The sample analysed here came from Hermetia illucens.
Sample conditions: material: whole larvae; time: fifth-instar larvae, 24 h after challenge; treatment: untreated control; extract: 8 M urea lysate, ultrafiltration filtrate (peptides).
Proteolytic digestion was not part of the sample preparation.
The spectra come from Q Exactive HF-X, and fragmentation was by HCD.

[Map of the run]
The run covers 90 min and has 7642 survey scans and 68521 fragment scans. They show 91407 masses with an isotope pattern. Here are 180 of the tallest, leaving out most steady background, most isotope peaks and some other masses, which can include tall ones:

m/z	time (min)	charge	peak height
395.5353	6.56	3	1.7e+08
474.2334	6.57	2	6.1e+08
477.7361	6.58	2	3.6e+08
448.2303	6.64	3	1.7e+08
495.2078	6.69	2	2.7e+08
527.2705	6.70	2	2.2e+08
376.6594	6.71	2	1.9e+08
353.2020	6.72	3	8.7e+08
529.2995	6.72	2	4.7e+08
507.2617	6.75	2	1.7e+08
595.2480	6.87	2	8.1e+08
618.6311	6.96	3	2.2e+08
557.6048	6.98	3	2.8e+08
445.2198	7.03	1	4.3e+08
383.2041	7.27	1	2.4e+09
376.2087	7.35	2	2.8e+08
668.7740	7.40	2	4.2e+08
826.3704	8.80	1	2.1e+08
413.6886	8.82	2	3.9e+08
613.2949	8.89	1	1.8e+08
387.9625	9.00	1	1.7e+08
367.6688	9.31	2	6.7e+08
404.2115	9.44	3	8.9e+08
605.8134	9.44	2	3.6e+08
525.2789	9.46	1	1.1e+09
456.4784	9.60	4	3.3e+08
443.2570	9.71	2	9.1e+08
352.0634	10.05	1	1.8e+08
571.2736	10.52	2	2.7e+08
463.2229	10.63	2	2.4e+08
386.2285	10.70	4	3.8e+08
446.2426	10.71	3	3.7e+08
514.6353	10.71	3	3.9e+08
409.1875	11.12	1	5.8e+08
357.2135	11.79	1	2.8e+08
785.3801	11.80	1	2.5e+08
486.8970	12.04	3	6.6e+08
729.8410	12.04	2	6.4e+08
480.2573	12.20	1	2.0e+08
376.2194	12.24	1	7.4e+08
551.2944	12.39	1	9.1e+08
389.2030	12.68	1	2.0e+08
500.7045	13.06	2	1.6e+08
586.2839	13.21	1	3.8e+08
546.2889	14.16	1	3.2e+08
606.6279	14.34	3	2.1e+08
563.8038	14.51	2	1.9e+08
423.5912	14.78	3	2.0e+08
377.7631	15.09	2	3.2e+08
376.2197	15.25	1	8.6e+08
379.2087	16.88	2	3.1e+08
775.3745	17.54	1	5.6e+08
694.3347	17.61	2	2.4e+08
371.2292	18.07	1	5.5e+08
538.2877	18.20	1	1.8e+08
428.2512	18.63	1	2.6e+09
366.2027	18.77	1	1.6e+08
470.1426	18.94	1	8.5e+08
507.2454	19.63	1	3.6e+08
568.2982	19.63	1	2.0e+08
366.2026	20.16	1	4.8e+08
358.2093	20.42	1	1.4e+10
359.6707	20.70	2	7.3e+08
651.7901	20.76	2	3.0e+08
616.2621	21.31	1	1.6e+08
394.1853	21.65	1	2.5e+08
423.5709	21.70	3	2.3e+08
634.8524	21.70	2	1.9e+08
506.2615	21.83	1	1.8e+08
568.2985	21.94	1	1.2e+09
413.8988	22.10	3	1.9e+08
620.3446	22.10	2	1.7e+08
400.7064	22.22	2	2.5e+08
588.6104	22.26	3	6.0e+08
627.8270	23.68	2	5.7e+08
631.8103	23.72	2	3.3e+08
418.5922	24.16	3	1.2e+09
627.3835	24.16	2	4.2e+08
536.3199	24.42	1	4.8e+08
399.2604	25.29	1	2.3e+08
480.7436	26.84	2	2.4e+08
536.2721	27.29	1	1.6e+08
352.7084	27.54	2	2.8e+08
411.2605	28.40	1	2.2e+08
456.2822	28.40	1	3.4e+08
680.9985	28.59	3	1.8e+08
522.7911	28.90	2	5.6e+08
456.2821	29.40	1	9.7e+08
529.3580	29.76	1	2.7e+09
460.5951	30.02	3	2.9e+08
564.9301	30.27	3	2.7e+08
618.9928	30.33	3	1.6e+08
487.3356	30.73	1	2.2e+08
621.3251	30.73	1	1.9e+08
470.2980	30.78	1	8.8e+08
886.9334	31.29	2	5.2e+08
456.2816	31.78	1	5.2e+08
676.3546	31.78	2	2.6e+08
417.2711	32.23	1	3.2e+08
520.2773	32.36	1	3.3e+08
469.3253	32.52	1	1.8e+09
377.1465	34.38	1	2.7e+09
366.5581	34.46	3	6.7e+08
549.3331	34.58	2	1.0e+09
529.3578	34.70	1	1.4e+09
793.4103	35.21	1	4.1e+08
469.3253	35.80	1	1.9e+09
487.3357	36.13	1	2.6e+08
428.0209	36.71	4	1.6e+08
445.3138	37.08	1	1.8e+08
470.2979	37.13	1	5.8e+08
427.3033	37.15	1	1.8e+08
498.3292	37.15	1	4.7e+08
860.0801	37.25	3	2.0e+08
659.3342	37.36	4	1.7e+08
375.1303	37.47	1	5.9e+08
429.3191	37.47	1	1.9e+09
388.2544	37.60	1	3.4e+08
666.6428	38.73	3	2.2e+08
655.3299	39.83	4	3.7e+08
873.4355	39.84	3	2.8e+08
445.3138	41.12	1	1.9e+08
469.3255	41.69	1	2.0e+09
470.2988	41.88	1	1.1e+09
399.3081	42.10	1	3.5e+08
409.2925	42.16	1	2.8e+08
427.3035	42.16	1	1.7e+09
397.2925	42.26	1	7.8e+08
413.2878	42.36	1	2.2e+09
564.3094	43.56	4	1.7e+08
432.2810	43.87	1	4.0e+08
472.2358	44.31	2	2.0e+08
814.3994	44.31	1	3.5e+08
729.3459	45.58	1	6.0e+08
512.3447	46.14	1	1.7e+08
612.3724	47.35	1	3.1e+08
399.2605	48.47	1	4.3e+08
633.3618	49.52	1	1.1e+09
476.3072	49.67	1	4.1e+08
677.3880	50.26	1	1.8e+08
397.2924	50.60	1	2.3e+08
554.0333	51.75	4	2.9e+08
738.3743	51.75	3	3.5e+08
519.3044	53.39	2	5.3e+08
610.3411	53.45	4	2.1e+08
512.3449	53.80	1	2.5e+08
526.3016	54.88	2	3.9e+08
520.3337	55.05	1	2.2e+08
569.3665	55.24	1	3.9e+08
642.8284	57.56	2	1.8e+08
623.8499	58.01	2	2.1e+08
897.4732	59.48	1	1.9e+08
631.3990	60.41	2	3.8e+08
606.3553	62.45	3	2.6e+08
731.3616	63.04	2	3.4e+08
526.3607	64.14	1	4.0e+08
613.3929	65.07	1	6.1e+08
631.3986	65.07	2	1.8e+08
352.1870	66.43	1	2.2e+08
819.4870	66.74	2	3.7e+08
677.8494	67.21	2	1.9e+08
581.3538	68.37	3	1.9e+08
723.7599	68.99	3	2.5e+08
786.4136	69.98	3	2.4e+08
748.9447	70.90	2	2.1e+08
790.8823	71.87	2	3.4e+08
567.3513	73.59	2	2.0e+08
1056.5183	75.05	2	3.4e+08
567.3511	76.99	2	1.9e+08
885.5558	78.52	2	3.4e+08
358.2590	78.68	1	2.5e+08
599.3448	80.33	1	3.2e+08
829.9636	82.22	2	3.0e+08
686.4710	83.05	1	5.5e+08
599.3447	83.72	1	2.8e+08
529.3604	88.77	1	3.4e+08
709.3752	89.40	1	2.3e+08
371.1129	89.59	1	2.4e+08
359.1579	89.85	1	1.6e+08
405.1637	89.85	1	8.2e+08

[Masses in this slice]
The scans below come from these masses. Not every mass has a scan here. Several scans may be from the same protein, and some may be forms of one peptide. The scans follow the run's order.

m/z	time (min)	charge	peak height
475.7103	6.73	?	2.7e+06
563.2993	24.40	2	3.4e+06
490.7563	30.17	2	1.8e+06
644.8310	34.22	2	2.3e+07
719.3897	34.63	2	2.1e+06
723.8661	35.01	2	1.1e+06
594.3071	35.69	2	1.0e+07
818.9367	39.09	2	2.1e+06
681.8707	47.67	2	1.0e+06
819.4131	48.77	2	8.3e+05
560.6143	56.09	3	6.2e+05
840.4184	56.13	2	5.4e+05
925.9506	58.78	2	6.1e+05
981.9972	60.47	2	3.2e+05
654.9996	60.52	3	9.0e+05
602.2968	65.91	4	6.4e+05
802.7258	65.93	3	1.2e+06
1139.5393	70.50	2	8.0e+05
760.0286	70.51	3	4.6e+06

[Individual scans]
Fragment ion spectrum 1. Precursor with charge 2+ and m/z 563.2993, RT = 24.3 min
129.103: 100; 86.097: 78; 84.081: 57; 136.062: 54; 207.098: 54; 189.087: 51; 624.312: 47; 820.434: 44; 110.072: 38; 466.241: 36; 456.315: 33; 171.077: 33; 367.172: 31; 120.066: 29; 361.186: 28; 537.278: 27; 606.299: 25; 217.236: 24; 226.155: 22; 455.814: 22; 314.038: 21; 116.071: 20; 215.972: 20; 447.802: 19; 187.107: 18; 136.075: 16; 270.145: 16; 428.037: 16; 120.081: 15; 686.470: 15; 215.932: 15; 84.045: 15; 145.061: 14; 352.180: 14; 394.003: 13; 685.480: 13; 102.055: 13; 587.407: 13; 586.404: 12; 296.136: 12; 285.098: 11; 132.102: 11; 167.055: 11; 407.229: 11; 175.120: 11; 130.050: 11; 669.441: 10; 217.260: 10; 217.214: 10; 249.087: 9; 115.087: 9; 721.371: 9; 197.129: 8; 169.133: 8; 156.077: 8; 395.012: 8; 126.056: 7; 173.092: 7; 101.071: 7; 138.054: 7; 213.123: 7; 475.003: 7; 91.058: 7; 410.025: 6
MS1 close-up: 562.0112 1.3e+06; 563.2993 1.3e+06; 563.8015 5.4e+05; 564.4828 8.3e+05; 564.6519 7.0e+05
Assignments: 102.055 y1-H2O, 110.072 imm(H), 120.066 y1, 189.087 y2-H2O, 207.098 y2, 296.136 b3, 352.180 b8-H2O(2+), 361.186 b8(2+), 367.172 b4, 466.241 b5, 537.278 b6, 606.299 b7-H2O, 624.312 b7, 721.371 b8, 820.434 b9
Top candidate: SAHAVASPVVST
Reliability: confident, 99%
Protein: Cuticle protein 16.5 (HERILL_LOCUS4016, A0A7R8YQW3)

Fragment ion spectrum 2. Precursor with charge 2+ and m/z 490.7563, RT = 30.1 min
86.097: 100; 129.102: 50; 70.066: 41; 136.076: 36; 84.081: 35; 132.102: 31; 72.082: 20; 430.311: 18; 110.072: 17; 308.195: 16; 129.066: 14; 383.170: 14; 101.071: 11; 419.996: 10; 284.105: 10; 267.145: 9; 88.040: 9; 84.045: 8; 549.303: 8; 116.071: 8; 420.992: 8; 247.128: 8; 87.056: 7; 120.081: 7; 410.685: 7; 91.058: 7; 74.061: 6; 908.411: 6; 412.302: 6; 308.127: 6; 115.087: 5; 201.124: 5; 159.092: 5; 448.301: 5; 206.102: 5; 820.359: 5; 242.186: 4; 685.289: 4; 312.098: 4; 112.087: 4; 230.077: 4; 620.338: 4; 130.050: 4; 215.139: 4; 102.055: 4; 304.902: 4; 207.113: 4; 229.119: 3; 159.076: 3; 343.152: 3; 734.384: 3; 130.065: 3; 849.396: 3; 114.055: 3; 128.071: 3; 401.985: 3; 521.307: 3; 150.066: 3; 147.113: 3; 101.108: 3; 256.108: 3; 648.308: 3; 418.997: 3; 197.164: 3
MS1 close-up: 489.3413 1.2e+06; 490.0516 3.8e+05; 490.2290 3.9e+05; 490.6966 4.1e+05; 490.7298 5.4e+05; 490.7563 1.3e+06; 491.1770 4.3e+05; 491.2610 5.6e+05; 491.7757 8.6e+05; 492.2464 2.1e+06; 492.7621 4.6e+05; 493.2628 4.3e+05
Assignments: 84.081 imm(K-NH3), 86.097 imm(L/I), 87.056 imm(N), 88.040 imm(D), 101.108 a1, 132.102 y1, 136.076 imm(Y), 229.119 y2-H2O, 242.186 b2, 247.128 y2, 521.307 a5, 549.303 b5, 620.338 b6, 734.384 b7
Top candidate: KLSGYANDL
Reliability: probable, 90%
Protein: Ferritin (HERILL_LOCUS8194, A0A7R8UQX7)

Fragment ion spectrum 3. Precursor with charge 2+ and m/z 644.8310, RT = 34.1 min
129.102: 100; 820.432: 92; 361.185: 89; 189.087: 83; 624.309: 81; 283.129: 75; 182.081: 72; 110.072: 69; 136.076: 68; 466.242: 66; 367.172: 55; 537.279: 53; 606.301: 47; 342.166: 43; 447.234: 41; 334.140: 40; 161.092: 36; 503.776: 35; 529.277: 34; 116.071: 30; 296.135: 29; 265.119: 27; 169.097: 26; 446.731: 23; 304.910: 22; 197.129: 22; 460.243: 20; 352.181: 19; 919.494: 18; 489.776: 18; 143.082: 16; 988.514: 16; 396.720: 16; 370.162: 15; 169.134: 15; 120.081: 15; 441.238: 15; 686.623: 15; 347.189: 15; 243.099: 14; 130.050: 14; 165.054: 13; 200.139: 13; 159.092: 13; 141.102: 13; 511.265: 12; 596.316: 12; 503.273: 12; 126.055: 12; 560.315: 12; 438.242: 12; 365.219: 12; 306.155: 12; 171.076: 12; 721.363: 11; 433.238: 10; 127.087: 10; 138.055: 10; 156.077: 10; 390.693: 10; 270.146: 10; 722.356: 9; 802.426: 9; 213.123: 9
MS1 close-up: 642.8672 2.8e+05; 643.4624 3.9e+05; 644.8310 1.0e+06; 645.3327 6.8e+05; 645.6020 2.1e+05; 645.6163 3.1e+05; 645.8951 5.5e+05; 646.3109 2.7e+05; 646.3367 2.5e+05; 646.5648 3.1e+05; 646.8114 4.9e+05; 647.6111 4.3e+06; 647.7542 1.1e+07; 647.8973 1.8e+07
Relative to scan 1, this peptide measures about 163.06 Da heavier. The peaks in common include scan 1's b3, b4, b5, b6, b7, b8, b8(2+) and b9. Moved by the same mass: that scan's y1 to 283.129 (y2 here), y2 to 370.162 (y3 here).
Assignments: 110.072 imm(H), 136.076 imm(Y), 161.092 int ST-CO, 169.134 int PV-CO, 171.076 int ST-H2O, 182.081 y1, 189.087 int ST, 197.129 int PV, 265.119 y2-H2O, 283.129 y2, 296.135 b3, 352.181 b8-H2O(2+), 361.185 b8(2+), 367.172 b4, 370.162 y3, 466.242 b5, 537.279 b6, 596.316 a7, 606.301 b7-H2O, 624.309 b7, 721.363 b8, 802.426 b9-H2O, 820.432 b9, 919.494 b10, 988.514 b11-H2O
Top candidate: SAHAVASPVVSTY
Reliability: confident, 99%
Protein: Cuticle protein 16.5 (HERILL_LOCUS4016, A0A7R8YQW3)

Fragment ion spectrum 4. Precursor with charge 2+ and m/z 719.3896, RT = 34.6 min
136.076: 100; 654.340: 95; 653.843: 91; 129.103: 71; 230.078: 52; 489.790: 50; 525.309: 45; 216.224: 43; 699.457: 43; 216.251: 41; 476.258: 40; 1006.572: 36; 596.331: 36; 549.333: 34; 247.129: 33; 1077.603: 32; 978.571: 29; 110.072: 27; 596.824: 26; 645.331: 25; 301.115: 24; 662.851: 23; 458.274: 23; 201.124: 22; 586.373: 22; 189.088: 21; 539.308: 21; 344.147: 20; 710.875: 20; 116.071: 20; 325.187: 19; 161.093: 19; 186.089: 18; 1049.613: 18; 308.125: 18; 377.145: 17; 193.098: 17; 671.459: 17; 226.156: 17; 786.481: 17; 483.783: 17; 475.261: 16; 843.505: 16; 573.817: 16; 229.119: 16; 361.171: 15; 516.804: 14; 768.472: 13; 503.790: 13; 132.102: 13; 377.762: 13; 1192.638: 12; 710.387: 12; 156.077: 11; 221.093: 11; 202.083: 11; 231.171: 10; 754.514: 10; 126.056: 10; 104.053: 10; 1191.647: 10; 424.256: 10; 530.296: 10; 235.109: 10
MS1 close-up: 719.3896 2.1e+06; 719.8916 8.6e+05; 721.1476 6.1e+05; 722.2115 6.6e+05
Relative to scan 2, the neutral mass is about 457.27 Da heavier. Shared peaks include that scan's y1 and y2. Moved by the same mass: scan 2's b2 to 699.457 (b6 here), b5 to 1006.572 (b9 here), b6 to 1077.603 (b10 here), b7 to 1191.647 (b11 here).
Assignments: 132.102 y1, 136.076 imm(Y), 161.093 a2, 186.089 int AN, 189.088 b2, 193.098 int GY-CO, 201.124 int LS, 202.083 int ND-CO, 221.093 int GY, 229.119 y2-H2O, 230.078 int ND, 235.109 int YA, 247.129 y2, 301.115 int AND, 308.125 int SGY, 344.147 y3-NH3, 361.171 y3, 458.274 b4, 503.790 b9(2+), 530.296 b10-H2O(2+), 539.308 b10(2+), 586.373 b5, 596.331 b11(2+), 645.331 b12-NH3(2+), 653.843 b12(2+), 654.340 b12(2+) M+1, 671.459 a6, 699.457 b6, 710.387 prec-H2O(2+), 710.875 prec-NH3(2+), 768.472 b7-H2O, 786.481 b7, 843.505 b8, 978.571 a9, 1006.572 b9, 1049.613 a10, 1077.603 b10, 1191.647 b11
Top candidate: STIRKLSGYANDL
Reliability: confident, 99%
Protein: Ferritin (HERILL_LOCUS8194, A0A7R8UQX7)

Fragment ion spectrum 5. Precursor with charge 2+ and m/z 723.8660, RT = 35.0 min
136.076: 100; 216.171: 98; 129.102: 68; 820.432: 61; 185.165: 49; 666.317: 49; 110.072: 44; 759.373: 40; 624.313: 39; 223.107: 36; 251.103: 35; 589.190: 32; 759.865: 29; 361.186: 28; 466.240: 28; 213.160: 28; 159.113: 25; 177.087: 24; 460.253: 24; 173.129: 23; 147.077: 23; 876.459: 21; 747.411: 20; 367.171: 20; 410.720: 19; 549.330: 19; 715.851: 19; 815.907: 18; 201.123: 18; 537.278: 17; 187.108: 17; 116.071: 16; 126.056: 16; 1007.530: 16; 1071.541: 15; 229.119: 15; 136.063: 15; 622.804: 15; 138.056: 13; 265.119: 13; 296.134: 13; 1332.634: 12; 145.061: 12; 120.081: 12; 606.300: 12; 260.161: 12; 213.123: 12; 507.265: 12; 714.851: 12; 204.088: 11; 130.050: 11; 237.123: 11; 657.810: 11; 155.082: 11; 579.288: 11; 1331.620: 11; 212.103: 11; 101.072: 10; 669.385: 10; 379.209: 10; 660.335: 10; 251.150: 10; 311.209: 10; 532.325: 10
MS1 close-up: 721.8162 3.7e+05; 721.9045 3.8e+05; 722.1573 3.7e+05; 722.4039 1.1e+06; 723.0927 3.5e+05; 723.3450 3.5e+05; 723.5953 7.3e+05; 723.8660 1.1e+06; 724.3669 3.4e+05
Relative to scan 3, this peptide measures about 158.07 Da heavier. The peaks in common include that scan's b3, b4, b5, b6, b7, b8(2+) and b9.
Assignments: 110.072 imm(H), 136.076 imm(Y), 177.087 y2, 296.134 b3, 361.186 b8(2+), 367.171 b4, 379.209 int AHAV, 410.720 b9(2+), 460.253 b10(2+), 466.240 b5, 537.278 b6, 606.300 b7-H2O, 624.313 b7, 820.432 b9
Top candidate: SAHAVASPVVSTYSA
Reliability: confident, 99%
Protein: Cuticle protein 16.5 (HERILL_LOCUS4016, A0A7R8YQW3)

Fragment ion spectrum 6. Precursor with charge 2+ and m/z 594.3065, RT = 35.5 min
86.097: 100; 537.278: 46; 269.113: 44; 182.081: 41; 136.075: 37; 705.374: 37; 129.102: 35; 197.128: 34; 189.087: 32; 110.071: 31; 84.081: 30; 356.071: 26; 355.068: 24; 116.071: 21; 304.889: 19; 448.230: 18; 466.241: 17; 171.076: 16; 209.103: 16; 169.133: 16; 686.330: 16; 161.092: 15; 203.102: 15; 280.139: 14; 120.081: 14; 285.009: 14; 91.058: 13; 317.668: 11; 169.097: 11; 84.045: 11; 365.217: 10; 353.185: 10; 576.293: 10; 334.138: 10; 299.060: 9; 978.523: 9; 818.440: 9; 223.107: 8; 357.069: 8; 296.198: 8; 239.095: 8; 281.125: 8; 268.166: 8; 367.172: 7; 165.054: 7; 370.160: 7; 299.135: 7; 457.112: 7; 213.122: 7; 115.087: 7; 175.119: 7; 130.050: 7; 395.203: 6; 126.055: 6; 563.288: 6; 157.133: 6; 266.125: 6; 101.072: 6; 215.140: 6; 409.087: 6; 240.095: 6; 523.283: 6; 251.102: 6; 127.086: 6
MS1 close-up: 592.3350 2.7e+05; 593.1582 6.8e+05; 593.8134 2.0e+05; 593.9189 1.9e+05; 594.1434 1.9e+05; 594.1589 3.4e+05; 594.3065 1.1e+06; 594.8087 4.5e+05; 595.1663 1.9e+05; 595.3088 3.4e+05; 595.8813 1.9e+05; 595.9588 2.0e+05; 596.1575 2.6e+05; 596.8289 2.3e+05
Assignments: 86.097 imm(L/I), 110.071 imm(H), 115.087 a2, 136.075 imm(Y), 161.092 int TS-CO, 169.097 int AP, 171.076 int TS-H2O, 182.081 y1, 189.087 int TS, 197.128 int IT-H2O, 209.103 int AH, 215.140 int IT, 251.102 y2-H2O, 268.166 int VAP, 269.113 y2, 280.139 b3, 317.668 b7(2+), 353.185 b8(2+), 367.172 b4, 370.160 y3, 395.203 int AHSV, 448.230 b5-H2O, 466.241 b5, 537.278 b6, 705.374 b8, 818.440 b9
Top candidate: AAHSVAPAITSY
Reliability: confident, 99%
Protein: Cuticle protein 16.5 (HERILL_LOCUS4016, A0A7R8YQW3)

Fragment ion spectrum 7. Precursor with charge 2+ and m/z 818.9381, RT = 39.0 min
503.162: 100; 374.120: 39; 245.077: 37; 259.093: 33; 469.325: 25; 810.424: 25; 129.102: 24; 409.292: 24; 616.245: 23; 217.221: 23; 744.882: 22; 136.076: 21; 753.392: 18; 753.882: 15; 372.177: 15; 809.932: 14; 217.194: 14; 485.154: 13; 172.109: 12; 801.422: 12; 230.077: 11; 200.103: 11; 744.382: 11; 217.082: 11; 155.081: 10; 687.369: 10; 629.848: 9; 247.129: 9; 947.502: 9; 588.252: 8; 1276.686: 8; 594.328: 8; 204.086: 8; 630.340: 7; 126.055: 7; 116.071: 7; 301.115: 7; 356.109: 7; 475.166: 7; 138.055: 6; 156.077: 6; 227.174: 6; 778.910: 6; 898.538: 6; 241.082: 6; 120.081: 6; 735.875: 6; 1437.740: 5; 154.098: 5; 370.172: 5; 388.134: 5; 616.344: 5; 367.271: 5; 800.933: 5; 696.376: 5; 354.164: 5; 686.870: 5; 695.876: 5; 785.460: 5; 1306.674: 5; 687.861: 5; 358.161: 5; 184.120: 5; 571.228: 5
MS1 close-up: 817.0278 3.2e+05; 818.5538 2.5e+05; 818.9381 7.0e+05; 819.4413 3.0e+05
Relative to scan 4, the neutral mass is about 199.10 Da heavier. Recurring here: scan 4's y2. Moved by the same mass, divided by the ion's charge: scan 4's b5 to 785.460 (b7 here), b6 to 898.538 (b8 here), b10 to 1276.686 (b12 here), b11(2+) to 695.876 (b13(2+) here), b12(2+) to 753.392 (b14(2+) here).
Assignments: 136.076 imm(Y), 172.109 a2, 200.103 b2, 247.129 y2, 301.115 int AND, 370.172 b4-H2O, 594.328 b11-H2O(2+), 616.344 y11-H2O(2+), 629.848 b12-H2O(2+), 630.340 b12-NH3(2+), 686.870 b13-H2O(2+), 687.369 b13-NH3(2+), 695.876 b13(2+), 696.376 b13(2+) M+1, 744.382 b14-H2O(2+), 744.882 b14-NH3(2+), 753.392 b14(2+), 785.460 b7, 809.932 prec-H2O(2+), 810.424 prec-NH3(2+), 898.538 b8, 1276.686 b12
Top candidate: QASTIRKLSGYANDL
Reliability: likely, 70%
Protein: Ferritin (HERILL_LOCUS8194, A0A7R8UQX7), if the peptide is right

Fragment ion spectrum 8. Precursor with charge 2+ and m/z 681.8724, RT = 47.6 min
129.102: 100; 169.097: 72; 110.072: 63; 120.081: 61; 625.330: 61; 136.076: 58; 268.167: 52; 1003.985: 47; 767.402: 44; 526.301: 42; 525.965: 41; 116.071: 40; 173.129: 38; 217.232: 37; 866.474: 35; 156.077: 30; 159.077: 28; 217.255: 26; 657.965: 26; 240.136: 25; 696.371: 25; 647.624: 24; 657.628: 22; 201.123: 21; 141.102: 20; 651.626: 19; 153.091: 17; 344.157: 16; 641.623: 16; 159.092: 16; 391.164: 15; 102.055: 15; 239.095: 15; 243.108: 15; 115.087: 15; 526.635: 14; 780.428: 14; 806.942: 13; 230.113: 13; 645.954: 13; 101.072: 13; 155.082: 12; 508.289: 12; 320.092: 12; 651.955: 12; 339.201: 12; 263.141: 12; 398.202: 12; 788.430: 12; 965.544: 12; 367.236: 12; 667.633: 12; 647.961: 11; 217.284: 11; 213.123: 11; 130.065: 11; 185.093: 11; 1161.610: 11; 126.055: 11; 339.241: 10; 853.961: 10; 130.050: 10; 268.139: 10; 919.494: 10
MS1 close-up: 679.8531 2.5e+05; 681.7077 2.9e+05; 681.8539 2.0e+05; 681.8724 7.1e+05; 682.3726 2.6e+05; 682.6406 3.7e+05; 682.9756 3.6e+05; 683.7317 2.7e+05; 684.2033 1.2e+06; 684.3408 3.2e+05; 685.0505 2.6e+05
Assignments: 110.072 imm(H), 156.077 y1, 159.077 b2, 230.113 b3, 240.136 int AAP, 243.108 y2, 268.167 int PAV, 339.201 int APAV, 344.157 y3, 367.236 int PAVV, 398.202 b5, 625.330 y6, 696.371 y7, 767.402 y8, 866.474 y9, 965.544 y10
Top candidate: SAAPAVVAAPALTSH
Reliability: confident, 99%
Protein: Cuticle protein 16.5 (HERILL_LOCUS4016, A0A7R8YQW3)

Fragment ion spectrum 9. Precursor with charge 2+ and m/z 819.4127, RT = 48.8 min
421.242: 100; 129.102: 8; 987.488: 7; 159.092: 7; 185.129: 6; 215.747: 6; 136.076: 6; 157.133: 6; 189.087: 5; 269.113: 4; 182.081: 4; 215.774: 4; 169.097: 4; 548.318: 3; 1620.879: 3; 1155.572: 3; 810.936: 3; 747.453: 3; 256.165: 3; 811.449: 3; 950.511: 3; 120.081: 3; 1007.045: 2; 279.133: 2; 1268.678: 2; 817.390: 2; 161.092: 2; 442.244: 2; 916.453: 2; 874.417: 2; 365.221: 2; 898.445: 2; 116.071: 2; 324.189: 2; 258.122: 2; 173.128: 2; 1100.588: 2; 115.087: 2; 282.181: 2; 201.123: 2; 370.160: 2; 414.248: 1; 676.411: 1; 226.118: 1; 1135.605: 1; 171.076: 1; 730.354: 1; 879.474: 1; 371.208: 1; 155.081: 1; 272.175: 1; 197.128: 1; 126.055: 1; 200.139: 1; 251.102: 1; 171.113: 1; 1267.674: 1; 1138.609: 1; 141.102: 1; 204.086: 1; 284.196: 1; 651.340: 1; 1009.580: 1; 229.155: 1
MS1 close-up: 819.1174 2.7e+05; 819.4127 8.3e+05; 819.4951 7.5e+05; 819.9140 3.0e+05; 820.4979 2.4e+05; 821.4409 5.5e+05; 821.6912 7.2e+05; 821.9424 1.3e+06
Compared with scan 6, this peptide measures about 450.21 Da heavier. Shared peaks include scan 6's y1, y2 and y3. Shifted by that mass: that scan's b3 to 730.354 (b7 here), b4 to 817.390 (b8 here), b5 to 916.453 (b9 here), b6 to 987.488 (b10 here), b8 to 1155.572 (b12 here).
Assignments: 136.076 imm(Y), 173.128 a2, 182.081 y1, 201.123 b2, 251.102 y2-H2O, 269.113 y2, 370.160 y3, 651.340 y6, 730.354 b7, 817.390 b8, 898.445 b9-H2O, 916.453 b9, 987.488 b10, 1155.572 b12, 1268.678 b13
Top candidate: ISSYAAHSVAPAITSY
Reliability: confident, 99%
Protein: Cuticle protein 16.5 (HERILL_LOCUS4016, A0A7R8YQW3)

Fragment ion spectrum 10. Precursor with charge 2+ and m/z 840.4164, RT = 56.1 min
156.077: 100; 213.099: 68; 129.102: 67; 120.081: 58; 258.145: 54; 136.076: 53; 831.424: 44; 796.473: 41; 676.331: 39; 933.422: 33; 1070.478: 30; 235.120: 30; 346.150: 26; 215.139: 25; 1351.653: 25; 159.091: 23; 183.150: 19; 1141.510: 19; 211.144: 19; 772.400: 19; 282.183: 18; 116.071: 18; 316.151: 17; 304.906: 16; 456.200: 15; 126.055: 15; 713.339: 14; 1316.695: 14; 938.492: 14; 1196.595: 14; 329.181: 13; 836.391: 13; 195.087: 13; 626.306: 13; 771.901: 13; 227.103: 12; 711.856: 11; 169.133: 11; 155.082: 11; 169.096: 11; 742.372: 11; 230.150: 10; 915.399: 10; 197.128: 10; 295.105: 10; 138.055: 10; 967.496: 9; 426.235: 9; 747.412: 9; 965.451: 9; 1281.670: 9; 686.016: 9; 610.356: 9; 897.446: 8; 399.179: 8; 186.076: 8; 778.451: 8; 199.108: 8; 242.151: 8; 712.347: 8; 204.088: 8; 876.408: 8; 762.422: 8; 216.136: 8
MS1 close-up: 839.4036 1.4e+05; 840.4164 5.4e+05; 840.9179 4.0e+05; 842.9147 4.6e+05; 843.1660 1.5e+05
Assignments: 136.076 imm(Y), 156.077 y1, 159.091 imm(W), 169.096 int AP, 183.150 int PL-CO, 195.087 y2-H2O, 211.144 int PL, 213.099 y2, 230.150 a3, 242.151 int GIA, 258.145 b3, 282.183 int IAP, 329.181 b4, 399.179 y3, 426.235 b5, 456.200 y4, 610.356 b7, 626.306 y6, 676.331 y13(2+), 711.856 y14(2+), 713.339 y7, 747.412 b8, 831.424 prec-H2O(2+), 876.408 y8, 915.399 y9-H2O, 933.422 y9, 967.496 b10, 1070.478 y10, 1141.510 y11, 1281.670 b14, 1351.653 y13
Top candidate: SGIAPLAHGYSGLGWGH
Reliability: confident, 99%
Protein: Cuticle protein 16.5 (HERILL_LOCUS4016, A0A7R8YQW3)

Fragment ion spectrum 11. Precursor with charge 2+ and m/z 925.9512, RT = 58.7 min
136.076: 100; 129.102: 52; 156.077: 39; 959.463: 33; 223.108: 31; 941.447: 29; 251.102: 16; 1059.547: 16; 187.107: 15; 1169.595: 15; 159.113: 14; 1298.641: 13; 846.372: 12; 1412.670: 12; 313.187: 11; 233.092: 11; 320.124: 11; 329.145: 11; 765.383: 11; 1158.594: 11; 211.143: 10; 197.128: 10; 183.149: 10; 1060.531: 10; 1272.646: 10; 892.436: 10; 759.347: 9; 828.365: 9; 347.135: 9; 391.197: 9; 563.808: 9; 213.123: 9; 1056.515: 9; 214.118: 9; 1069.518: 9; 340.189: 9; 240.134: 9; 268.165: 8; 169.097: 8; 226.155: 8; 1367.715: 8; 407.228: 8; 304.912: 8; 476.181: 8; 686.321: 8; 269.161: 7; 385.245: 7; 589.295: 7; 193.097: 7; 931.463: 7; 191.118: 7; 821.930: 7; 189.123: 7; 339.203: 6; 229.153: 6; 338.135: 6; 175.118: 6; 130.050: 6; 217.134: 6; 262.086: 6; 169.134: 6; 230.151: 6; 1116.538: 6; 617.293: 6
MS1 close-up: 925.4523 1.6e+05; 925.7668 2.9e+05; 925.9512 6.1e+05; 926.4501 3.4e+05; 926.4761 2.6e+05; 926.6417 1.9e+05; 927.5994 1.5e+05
Assignments: 136.076 imm(Y), 189.123 y2, 320.124 b3-H2O, 338.135 b3, 340.189 int PLE, 391.197 int YIN, 617.293 int PLEGGY, 759.347 b7, 828.365 b8-H2O, 846.372 b8, 892.436 y9, 931.463 a9, 941.447 b9-H2O, 959.463 b9, 1056.515 b10, 1169.595 b11, 1298.641 b12, 1412.670 b14
Top candidate: SSYINGHSLPLEGGYSVA
Reliability: confident, 98%
Protein: L-xylulose reductase (HERILL_LOCUS2108, A0A7R8UDT3)

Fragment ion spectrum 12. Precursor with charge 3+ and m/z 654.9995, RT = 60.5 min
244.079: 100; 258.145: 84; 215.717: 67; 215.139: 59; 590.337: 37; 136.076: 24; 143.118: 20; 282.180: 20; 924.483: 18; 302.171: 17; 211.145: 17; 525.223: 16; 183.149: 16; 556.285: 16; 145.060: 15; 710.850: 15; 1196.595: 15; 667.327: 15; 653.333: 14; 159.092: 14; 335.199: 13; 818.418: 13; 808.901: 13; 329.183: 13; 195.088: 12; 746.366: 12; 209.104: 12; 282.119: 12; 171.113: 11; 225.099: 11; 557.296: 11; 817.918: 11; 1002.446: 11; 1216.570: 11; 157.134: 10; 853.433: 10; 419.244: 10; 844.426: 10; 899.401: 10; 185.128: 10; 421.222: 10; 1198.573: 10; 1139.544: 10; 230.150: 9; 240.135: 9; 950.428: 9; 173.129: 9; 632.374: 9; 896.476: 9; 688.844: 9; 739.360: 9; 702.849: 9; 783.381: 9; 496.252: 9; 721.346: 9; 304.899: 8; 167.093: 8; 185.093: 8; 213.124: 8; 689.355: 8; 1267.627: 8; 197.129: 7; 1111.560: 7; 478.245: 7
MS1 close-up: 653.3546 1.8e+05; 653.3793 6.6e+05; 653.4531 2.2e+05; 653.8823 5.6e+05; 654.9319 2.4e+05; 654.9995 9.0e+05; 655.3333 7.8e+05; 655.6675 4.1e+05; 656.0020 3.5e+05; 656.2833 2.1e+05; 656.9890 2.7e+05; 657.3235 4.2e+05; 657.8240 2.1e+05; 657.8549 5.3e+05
Against scan 10, the neutral mass is about 283.16 Da heavier. The peaks in common include scan 10's b3 and b4. Moved by the same mass, divided by the ion's charge: scan 10's y2 to 496.252 (y5 here), y4 to 739.360 (y7 here), y9 to 1216.570 (y12 here), y13(2+) to 817.918 (y16(2+) here), y14(2+) to 853.433 (y17(2+) here).
Assignments: 136.076 imm(Y), 145.060 b2, 159.092 imm(W), 197.129 y2-H2O, 215.139 y2, 230.150 a3, 240.135 b3-H2O, 258.145 b3, 282.119 int GHS, 282.180 int IAP, 302.171 y3, 329.183 b4, 419.244 int PLAH, 421.222 y4-H2O, 478.245 y5-H2O, 496.252 y5, 556.285 b12(2+), 721.346 y7-H2O, 739.360 y7, 808.901 y16-H2O(2+), 817.918 y16(2+), 818.418 y16(2+) M+1, 844.426 y17-H2O(2+), 853.433 y17(2+), 1111.560 b12, 1198.573 y12-H2O, 1216.570 y12
Top candidate: SGIAPLAHGYSGLGWGHSPV
Reliability: probable, 90%
Protein: Cuticle protein 16.5 (HERILL_LOCUS4016, A0A7R8YQW3)

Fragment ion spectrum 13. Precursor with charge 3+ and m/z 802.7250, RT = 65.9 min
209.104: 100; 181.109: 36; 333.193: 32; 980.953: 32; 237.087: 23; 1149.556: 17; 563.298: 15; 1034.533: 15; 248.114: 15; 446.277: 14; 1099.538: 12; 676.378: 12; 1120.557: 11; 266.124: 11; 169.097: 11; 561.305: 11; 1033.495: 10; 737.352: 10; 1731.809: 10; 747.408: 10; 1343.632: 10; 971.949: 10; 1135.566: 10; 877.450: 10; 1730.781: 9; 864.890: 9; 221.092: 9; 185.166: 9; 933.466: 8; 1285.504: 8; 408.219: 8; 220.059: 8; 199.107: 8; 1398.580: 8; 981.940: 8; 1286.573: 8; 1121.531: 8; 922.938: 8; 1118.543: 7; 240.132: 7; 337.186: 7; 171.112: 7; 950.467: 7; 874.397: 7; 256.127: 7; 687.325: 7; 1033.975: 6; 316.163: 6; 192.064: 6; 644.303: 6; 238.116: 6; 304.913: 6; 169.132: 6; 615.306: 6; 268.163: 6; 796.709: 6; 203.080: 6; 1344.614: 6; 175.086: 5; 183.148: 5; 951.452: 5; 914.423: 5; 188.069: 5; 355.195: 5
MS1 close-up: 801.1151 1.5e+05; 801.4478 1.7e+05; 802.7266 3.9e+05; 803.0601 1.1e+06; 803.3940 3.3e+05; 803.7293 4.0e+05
Assignments: 171.112 int IG, 181.109 a2, 199.107 int PT, 209.104 b2, 248.114 b3-H2O, 266.124 b3, 316.163 y2-NH3, 333.193 y2, 446.277 y3, 561.305 y4, 563.298 b6, 676.378 b7, 737.352 b15(2+), 747.408 y6, 864.890 b17-H2O(2+), 877.450 b10, 914.423 b18-H2O(2+), 971.949 b19-H2O(2+), 980.953 b19(2+), 1034.533 y8, 1099.538 y20(2+), 1120.557 b12, 1121.531 b21-H2O(2+), 1149.556 y9, 1343.632 y11, 1730.781 y15
Top candidate: HAGPTVIGSGWGHDTWSVDLWK
Reliability: confident, 99%
Protein: Cuticle protein 16.5 (HERILL_LOCUS4016, A0A7R8YQW3)

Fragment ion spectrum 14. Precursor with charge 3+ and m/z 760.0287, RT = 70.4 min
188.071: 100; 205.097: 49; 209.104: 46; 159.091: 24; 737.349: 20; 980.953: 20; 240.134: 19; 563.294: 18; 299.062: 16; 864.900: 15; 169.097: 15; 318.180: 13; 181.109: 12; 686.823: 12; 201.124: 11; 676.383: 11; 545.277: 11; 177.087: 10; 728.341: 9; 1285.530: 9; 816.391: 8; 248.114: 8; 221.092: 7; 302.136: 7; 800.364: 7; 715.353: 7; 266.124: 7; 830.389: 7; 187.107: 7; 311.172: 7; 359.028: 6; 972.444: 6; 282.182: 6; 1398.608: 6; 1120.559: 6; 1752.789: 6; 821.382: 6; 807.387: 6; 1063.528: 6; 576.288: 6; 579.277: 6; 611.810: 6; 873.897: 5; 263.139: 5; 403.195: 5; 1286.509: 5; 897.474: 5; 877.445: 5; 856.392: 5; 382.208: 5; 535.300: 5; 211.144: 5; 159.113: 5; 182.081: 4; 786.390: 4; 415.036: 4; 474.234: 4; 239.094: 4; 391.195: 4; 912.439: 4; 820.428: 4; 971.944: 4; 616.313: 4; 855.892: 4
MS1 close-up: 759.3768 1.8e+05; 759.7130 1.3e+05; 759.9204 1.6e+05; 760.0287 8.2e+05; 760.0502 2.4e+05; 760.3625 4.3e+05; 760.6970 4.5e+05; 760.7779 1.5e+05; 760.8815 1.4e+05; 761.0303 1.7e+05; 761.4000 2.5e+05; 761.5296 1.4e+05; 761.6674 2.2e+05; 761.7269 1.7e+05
Against scan 13, this peptide measures about 128.09 Da lighter. The peaks in common include scan 13's b2, b3, b6, b7, b10, b12, b15(2+) and b19(2+). Moved by the same mass: scan 13's y2 to 205.097 (y1 here), y3 to 318.180 (y2 here).
Assignments: 159.091 imm(W), 159.113 int SV-CO, 169.097 int SV-H2O, 181.109 a2, 187.107 int SV, 201.124 int TV, 205.097 y1, 209.104 b2, 248.114 b3-H2O, 266.124 b3, 302.136 int SVD, 318.180 y2, 474.234 int TWSV, 535.300 a6, 545.277 b6-H2O, 563.294 b6, 676.383 b7, 686.823 b14(2+), 728.341 b15-H2O(2+), 737.349 b15(2+), 820.428 b9, 821.382 b16-H2O(2+), 830.389 b16(2+), 864.900 b17-H2O(2+), 873.897 b17(2+), 877.445 b10, 971.944 b19-H2O(2+), 972.444 b19-H2O(2+) M+1, 980.953 b19(2+), 1063.528 b11, 1120.559 b12
Top candidate: HAGPTVIGSGWGHDTWSVDLW
Reliability: confident, 99%
Protein: Cuticle protein 16.5 (HERILL_LOCUS4016, A0A7R8YQW3)

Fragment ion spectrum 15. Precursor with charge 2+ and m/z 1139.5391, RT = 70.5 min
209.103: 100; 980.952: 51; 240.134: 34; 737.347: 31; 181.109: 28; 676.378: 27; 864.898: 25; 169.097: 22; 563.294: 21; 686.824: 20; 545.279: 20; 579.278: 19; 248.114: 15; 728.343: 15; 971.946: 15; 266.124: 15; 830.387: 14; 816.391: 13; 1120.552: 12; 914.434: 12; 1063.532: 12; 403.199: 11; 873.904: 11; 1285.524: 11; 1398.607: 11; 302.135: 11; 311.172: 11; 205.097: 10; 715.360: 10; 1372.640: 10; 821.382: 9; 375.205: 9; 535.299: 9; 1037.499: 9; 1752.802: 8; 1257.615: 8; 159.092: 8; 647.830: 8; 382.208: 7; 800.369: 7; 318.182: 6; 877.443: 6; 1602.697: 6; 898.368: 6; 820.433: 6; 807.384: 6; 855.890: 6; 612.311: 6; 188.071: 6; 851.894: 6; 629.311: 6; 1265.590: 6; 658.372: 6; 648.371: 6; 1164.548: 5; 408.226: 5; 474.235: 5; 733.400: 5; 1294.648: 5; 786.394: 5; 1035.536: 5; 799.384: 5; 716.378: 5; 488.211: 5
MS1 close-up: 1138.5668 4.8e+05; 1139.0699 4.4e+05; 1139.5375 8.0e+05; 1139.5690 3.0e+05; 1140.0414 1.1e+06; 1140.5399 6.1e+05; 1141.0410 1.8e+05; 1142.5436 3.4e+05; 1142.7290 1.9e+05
The same neutral mass as scan 14, in a different charge state and at about the same time. Shared peaks include scan 14's b12, b14(2+), b15(2+), b16(2+), b17(2+), b19(2+), y1 and y2.
Assignments: 159.092 imm(W), 181.109 a2, 205.097 y1, 209.103 b2, 248.114 b3-H2O, 266.124 b3, 302.135 int SVD, 318.182 y2, 474.235 int TWSV, 488.211 int WSVD, 535.299 a6, 545.279 b6-H2O, 563.294 b6, 629.311 b13(2+), 658.372 b7-H2O, 676.378 b7, 686.824 b14(2+), 728.343 b15-H2O(2+), 733.400 b8, 737.347 b15(2+), 820.433 b9, 821.382 b16-H2O(2+), 830.387 b16(2+), 864.898 b17-H2O(2+), 873.904 b17(2+), 914.434 b18-H2O(2+), 971.946 b19-H2O(2+), 980.952 b19(2+), 1035.536 a11, 1037.499 b20(2+), 1063.532 b11, 1120.552 b12, 1257.615 b13, 1372.640 b14, 1602.697 y14
Top candidate: HAGPTVIGSGWGHDTWSVDLW
Reliability: confident, 99%
Protein: Cuticle protein 16.5 (HERILL_LOCUS4016, A0A7R8YQW3)

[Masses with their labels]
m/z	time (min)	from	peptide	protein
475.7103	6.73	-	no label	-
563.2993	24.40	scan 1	SAHAVASPVVST	Cuticle protein 16.5 (A0A7R8YQW3)
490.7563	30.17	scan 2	KLSGYANDL	Ferritin (A0A7R8UQX7)
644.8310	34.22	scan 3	SAHAVASPVVSTY	Cuticle protein 16.5 (A0A7R8YQW3)
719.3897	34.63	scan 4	STIRKLSGYANDL	Ferritin (A0A7R8UQX7)
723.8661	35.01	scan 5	SAHAVASPVVSTYSA	Cuticle protein 16.5 (A0A7R8YQW3)
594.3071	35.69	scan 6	AAHSVAPAITSY	Cuticle protein 16.5 (A0A7R8YQW3)
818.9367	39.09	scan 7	QASTIRKLSGYANDL (uncertain)	Ferritin (A0A7R8UQX7), if the peptide is right
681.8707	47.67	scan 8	SAAPAVVAAPALTSH	Cuticle protein 16.5 (A0A7R8YQW3)
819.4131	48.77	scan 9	ISSYAAHSVAPAITSY	Cuticle protein 16.5 (A0A7R8YQW3)
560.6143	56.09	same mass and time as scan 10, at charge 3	SGIAPLAHGYSGLGWGH	Cuticle protein 16.5 (A0A7R8YQW3)
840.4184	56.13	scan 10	SGIAPLAHGYSGLGWGH	Cuticle protein 16.5 (A0A7R8YQW3)
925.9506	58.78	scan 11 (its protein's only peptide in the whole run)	SSYINGHSLPLEGGYSVA	L-xylulose reductase (A0A7R8UDT3) (rests on one peptide)
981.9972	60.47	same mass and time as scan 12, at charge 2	SGIAPLAHGYSGLGWGHSPV	Cuticle protein 16.5 (A0A7R8YQW3)
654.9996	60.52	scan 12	SGIAPLAHGYSGLGWGHSPV	Cuticle protein 16.5 (A0A7R8YQW3)
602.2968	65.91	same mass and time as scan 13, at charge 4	HAGPTVIGSGWGHDTWSVDLWK	Cuticle protein 16.5 (A0A7R8YQW3)
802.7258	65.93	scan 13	HAGPTVIGSGWGHDTWSVDLWK	Cuticle protein 16.5 (A0A7R8YQW3)
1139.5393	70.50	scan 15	HAGPTVIGSGWGHDTWSVDLW	Cuticle protein 16.5 (A0A7R8YQW3)
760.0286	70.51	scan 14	HAGPTVIGSGWGHDTWSVDLW	Cuticle protein 16.5 (A0A7R8YQW3)

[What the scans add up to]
- Scans 1, 3, 5, 6, 8, 9, 10, 12, 13, 14 and 15: 10 peptides of Cuticle protein 16.5 (HERILL_LOCUS4016, A0A7R8YQW3). These scans cover residues 17-36, 44-59, 169-196 and 216-237 of its 244 residues.
- Scans 2 and 4: 2 peptides of Ferritin (HERILL_LOCUS8194, A0A7R8UQX7). These scans cover residues 211-223 of its 246 residues. Scan 7 may belong here too.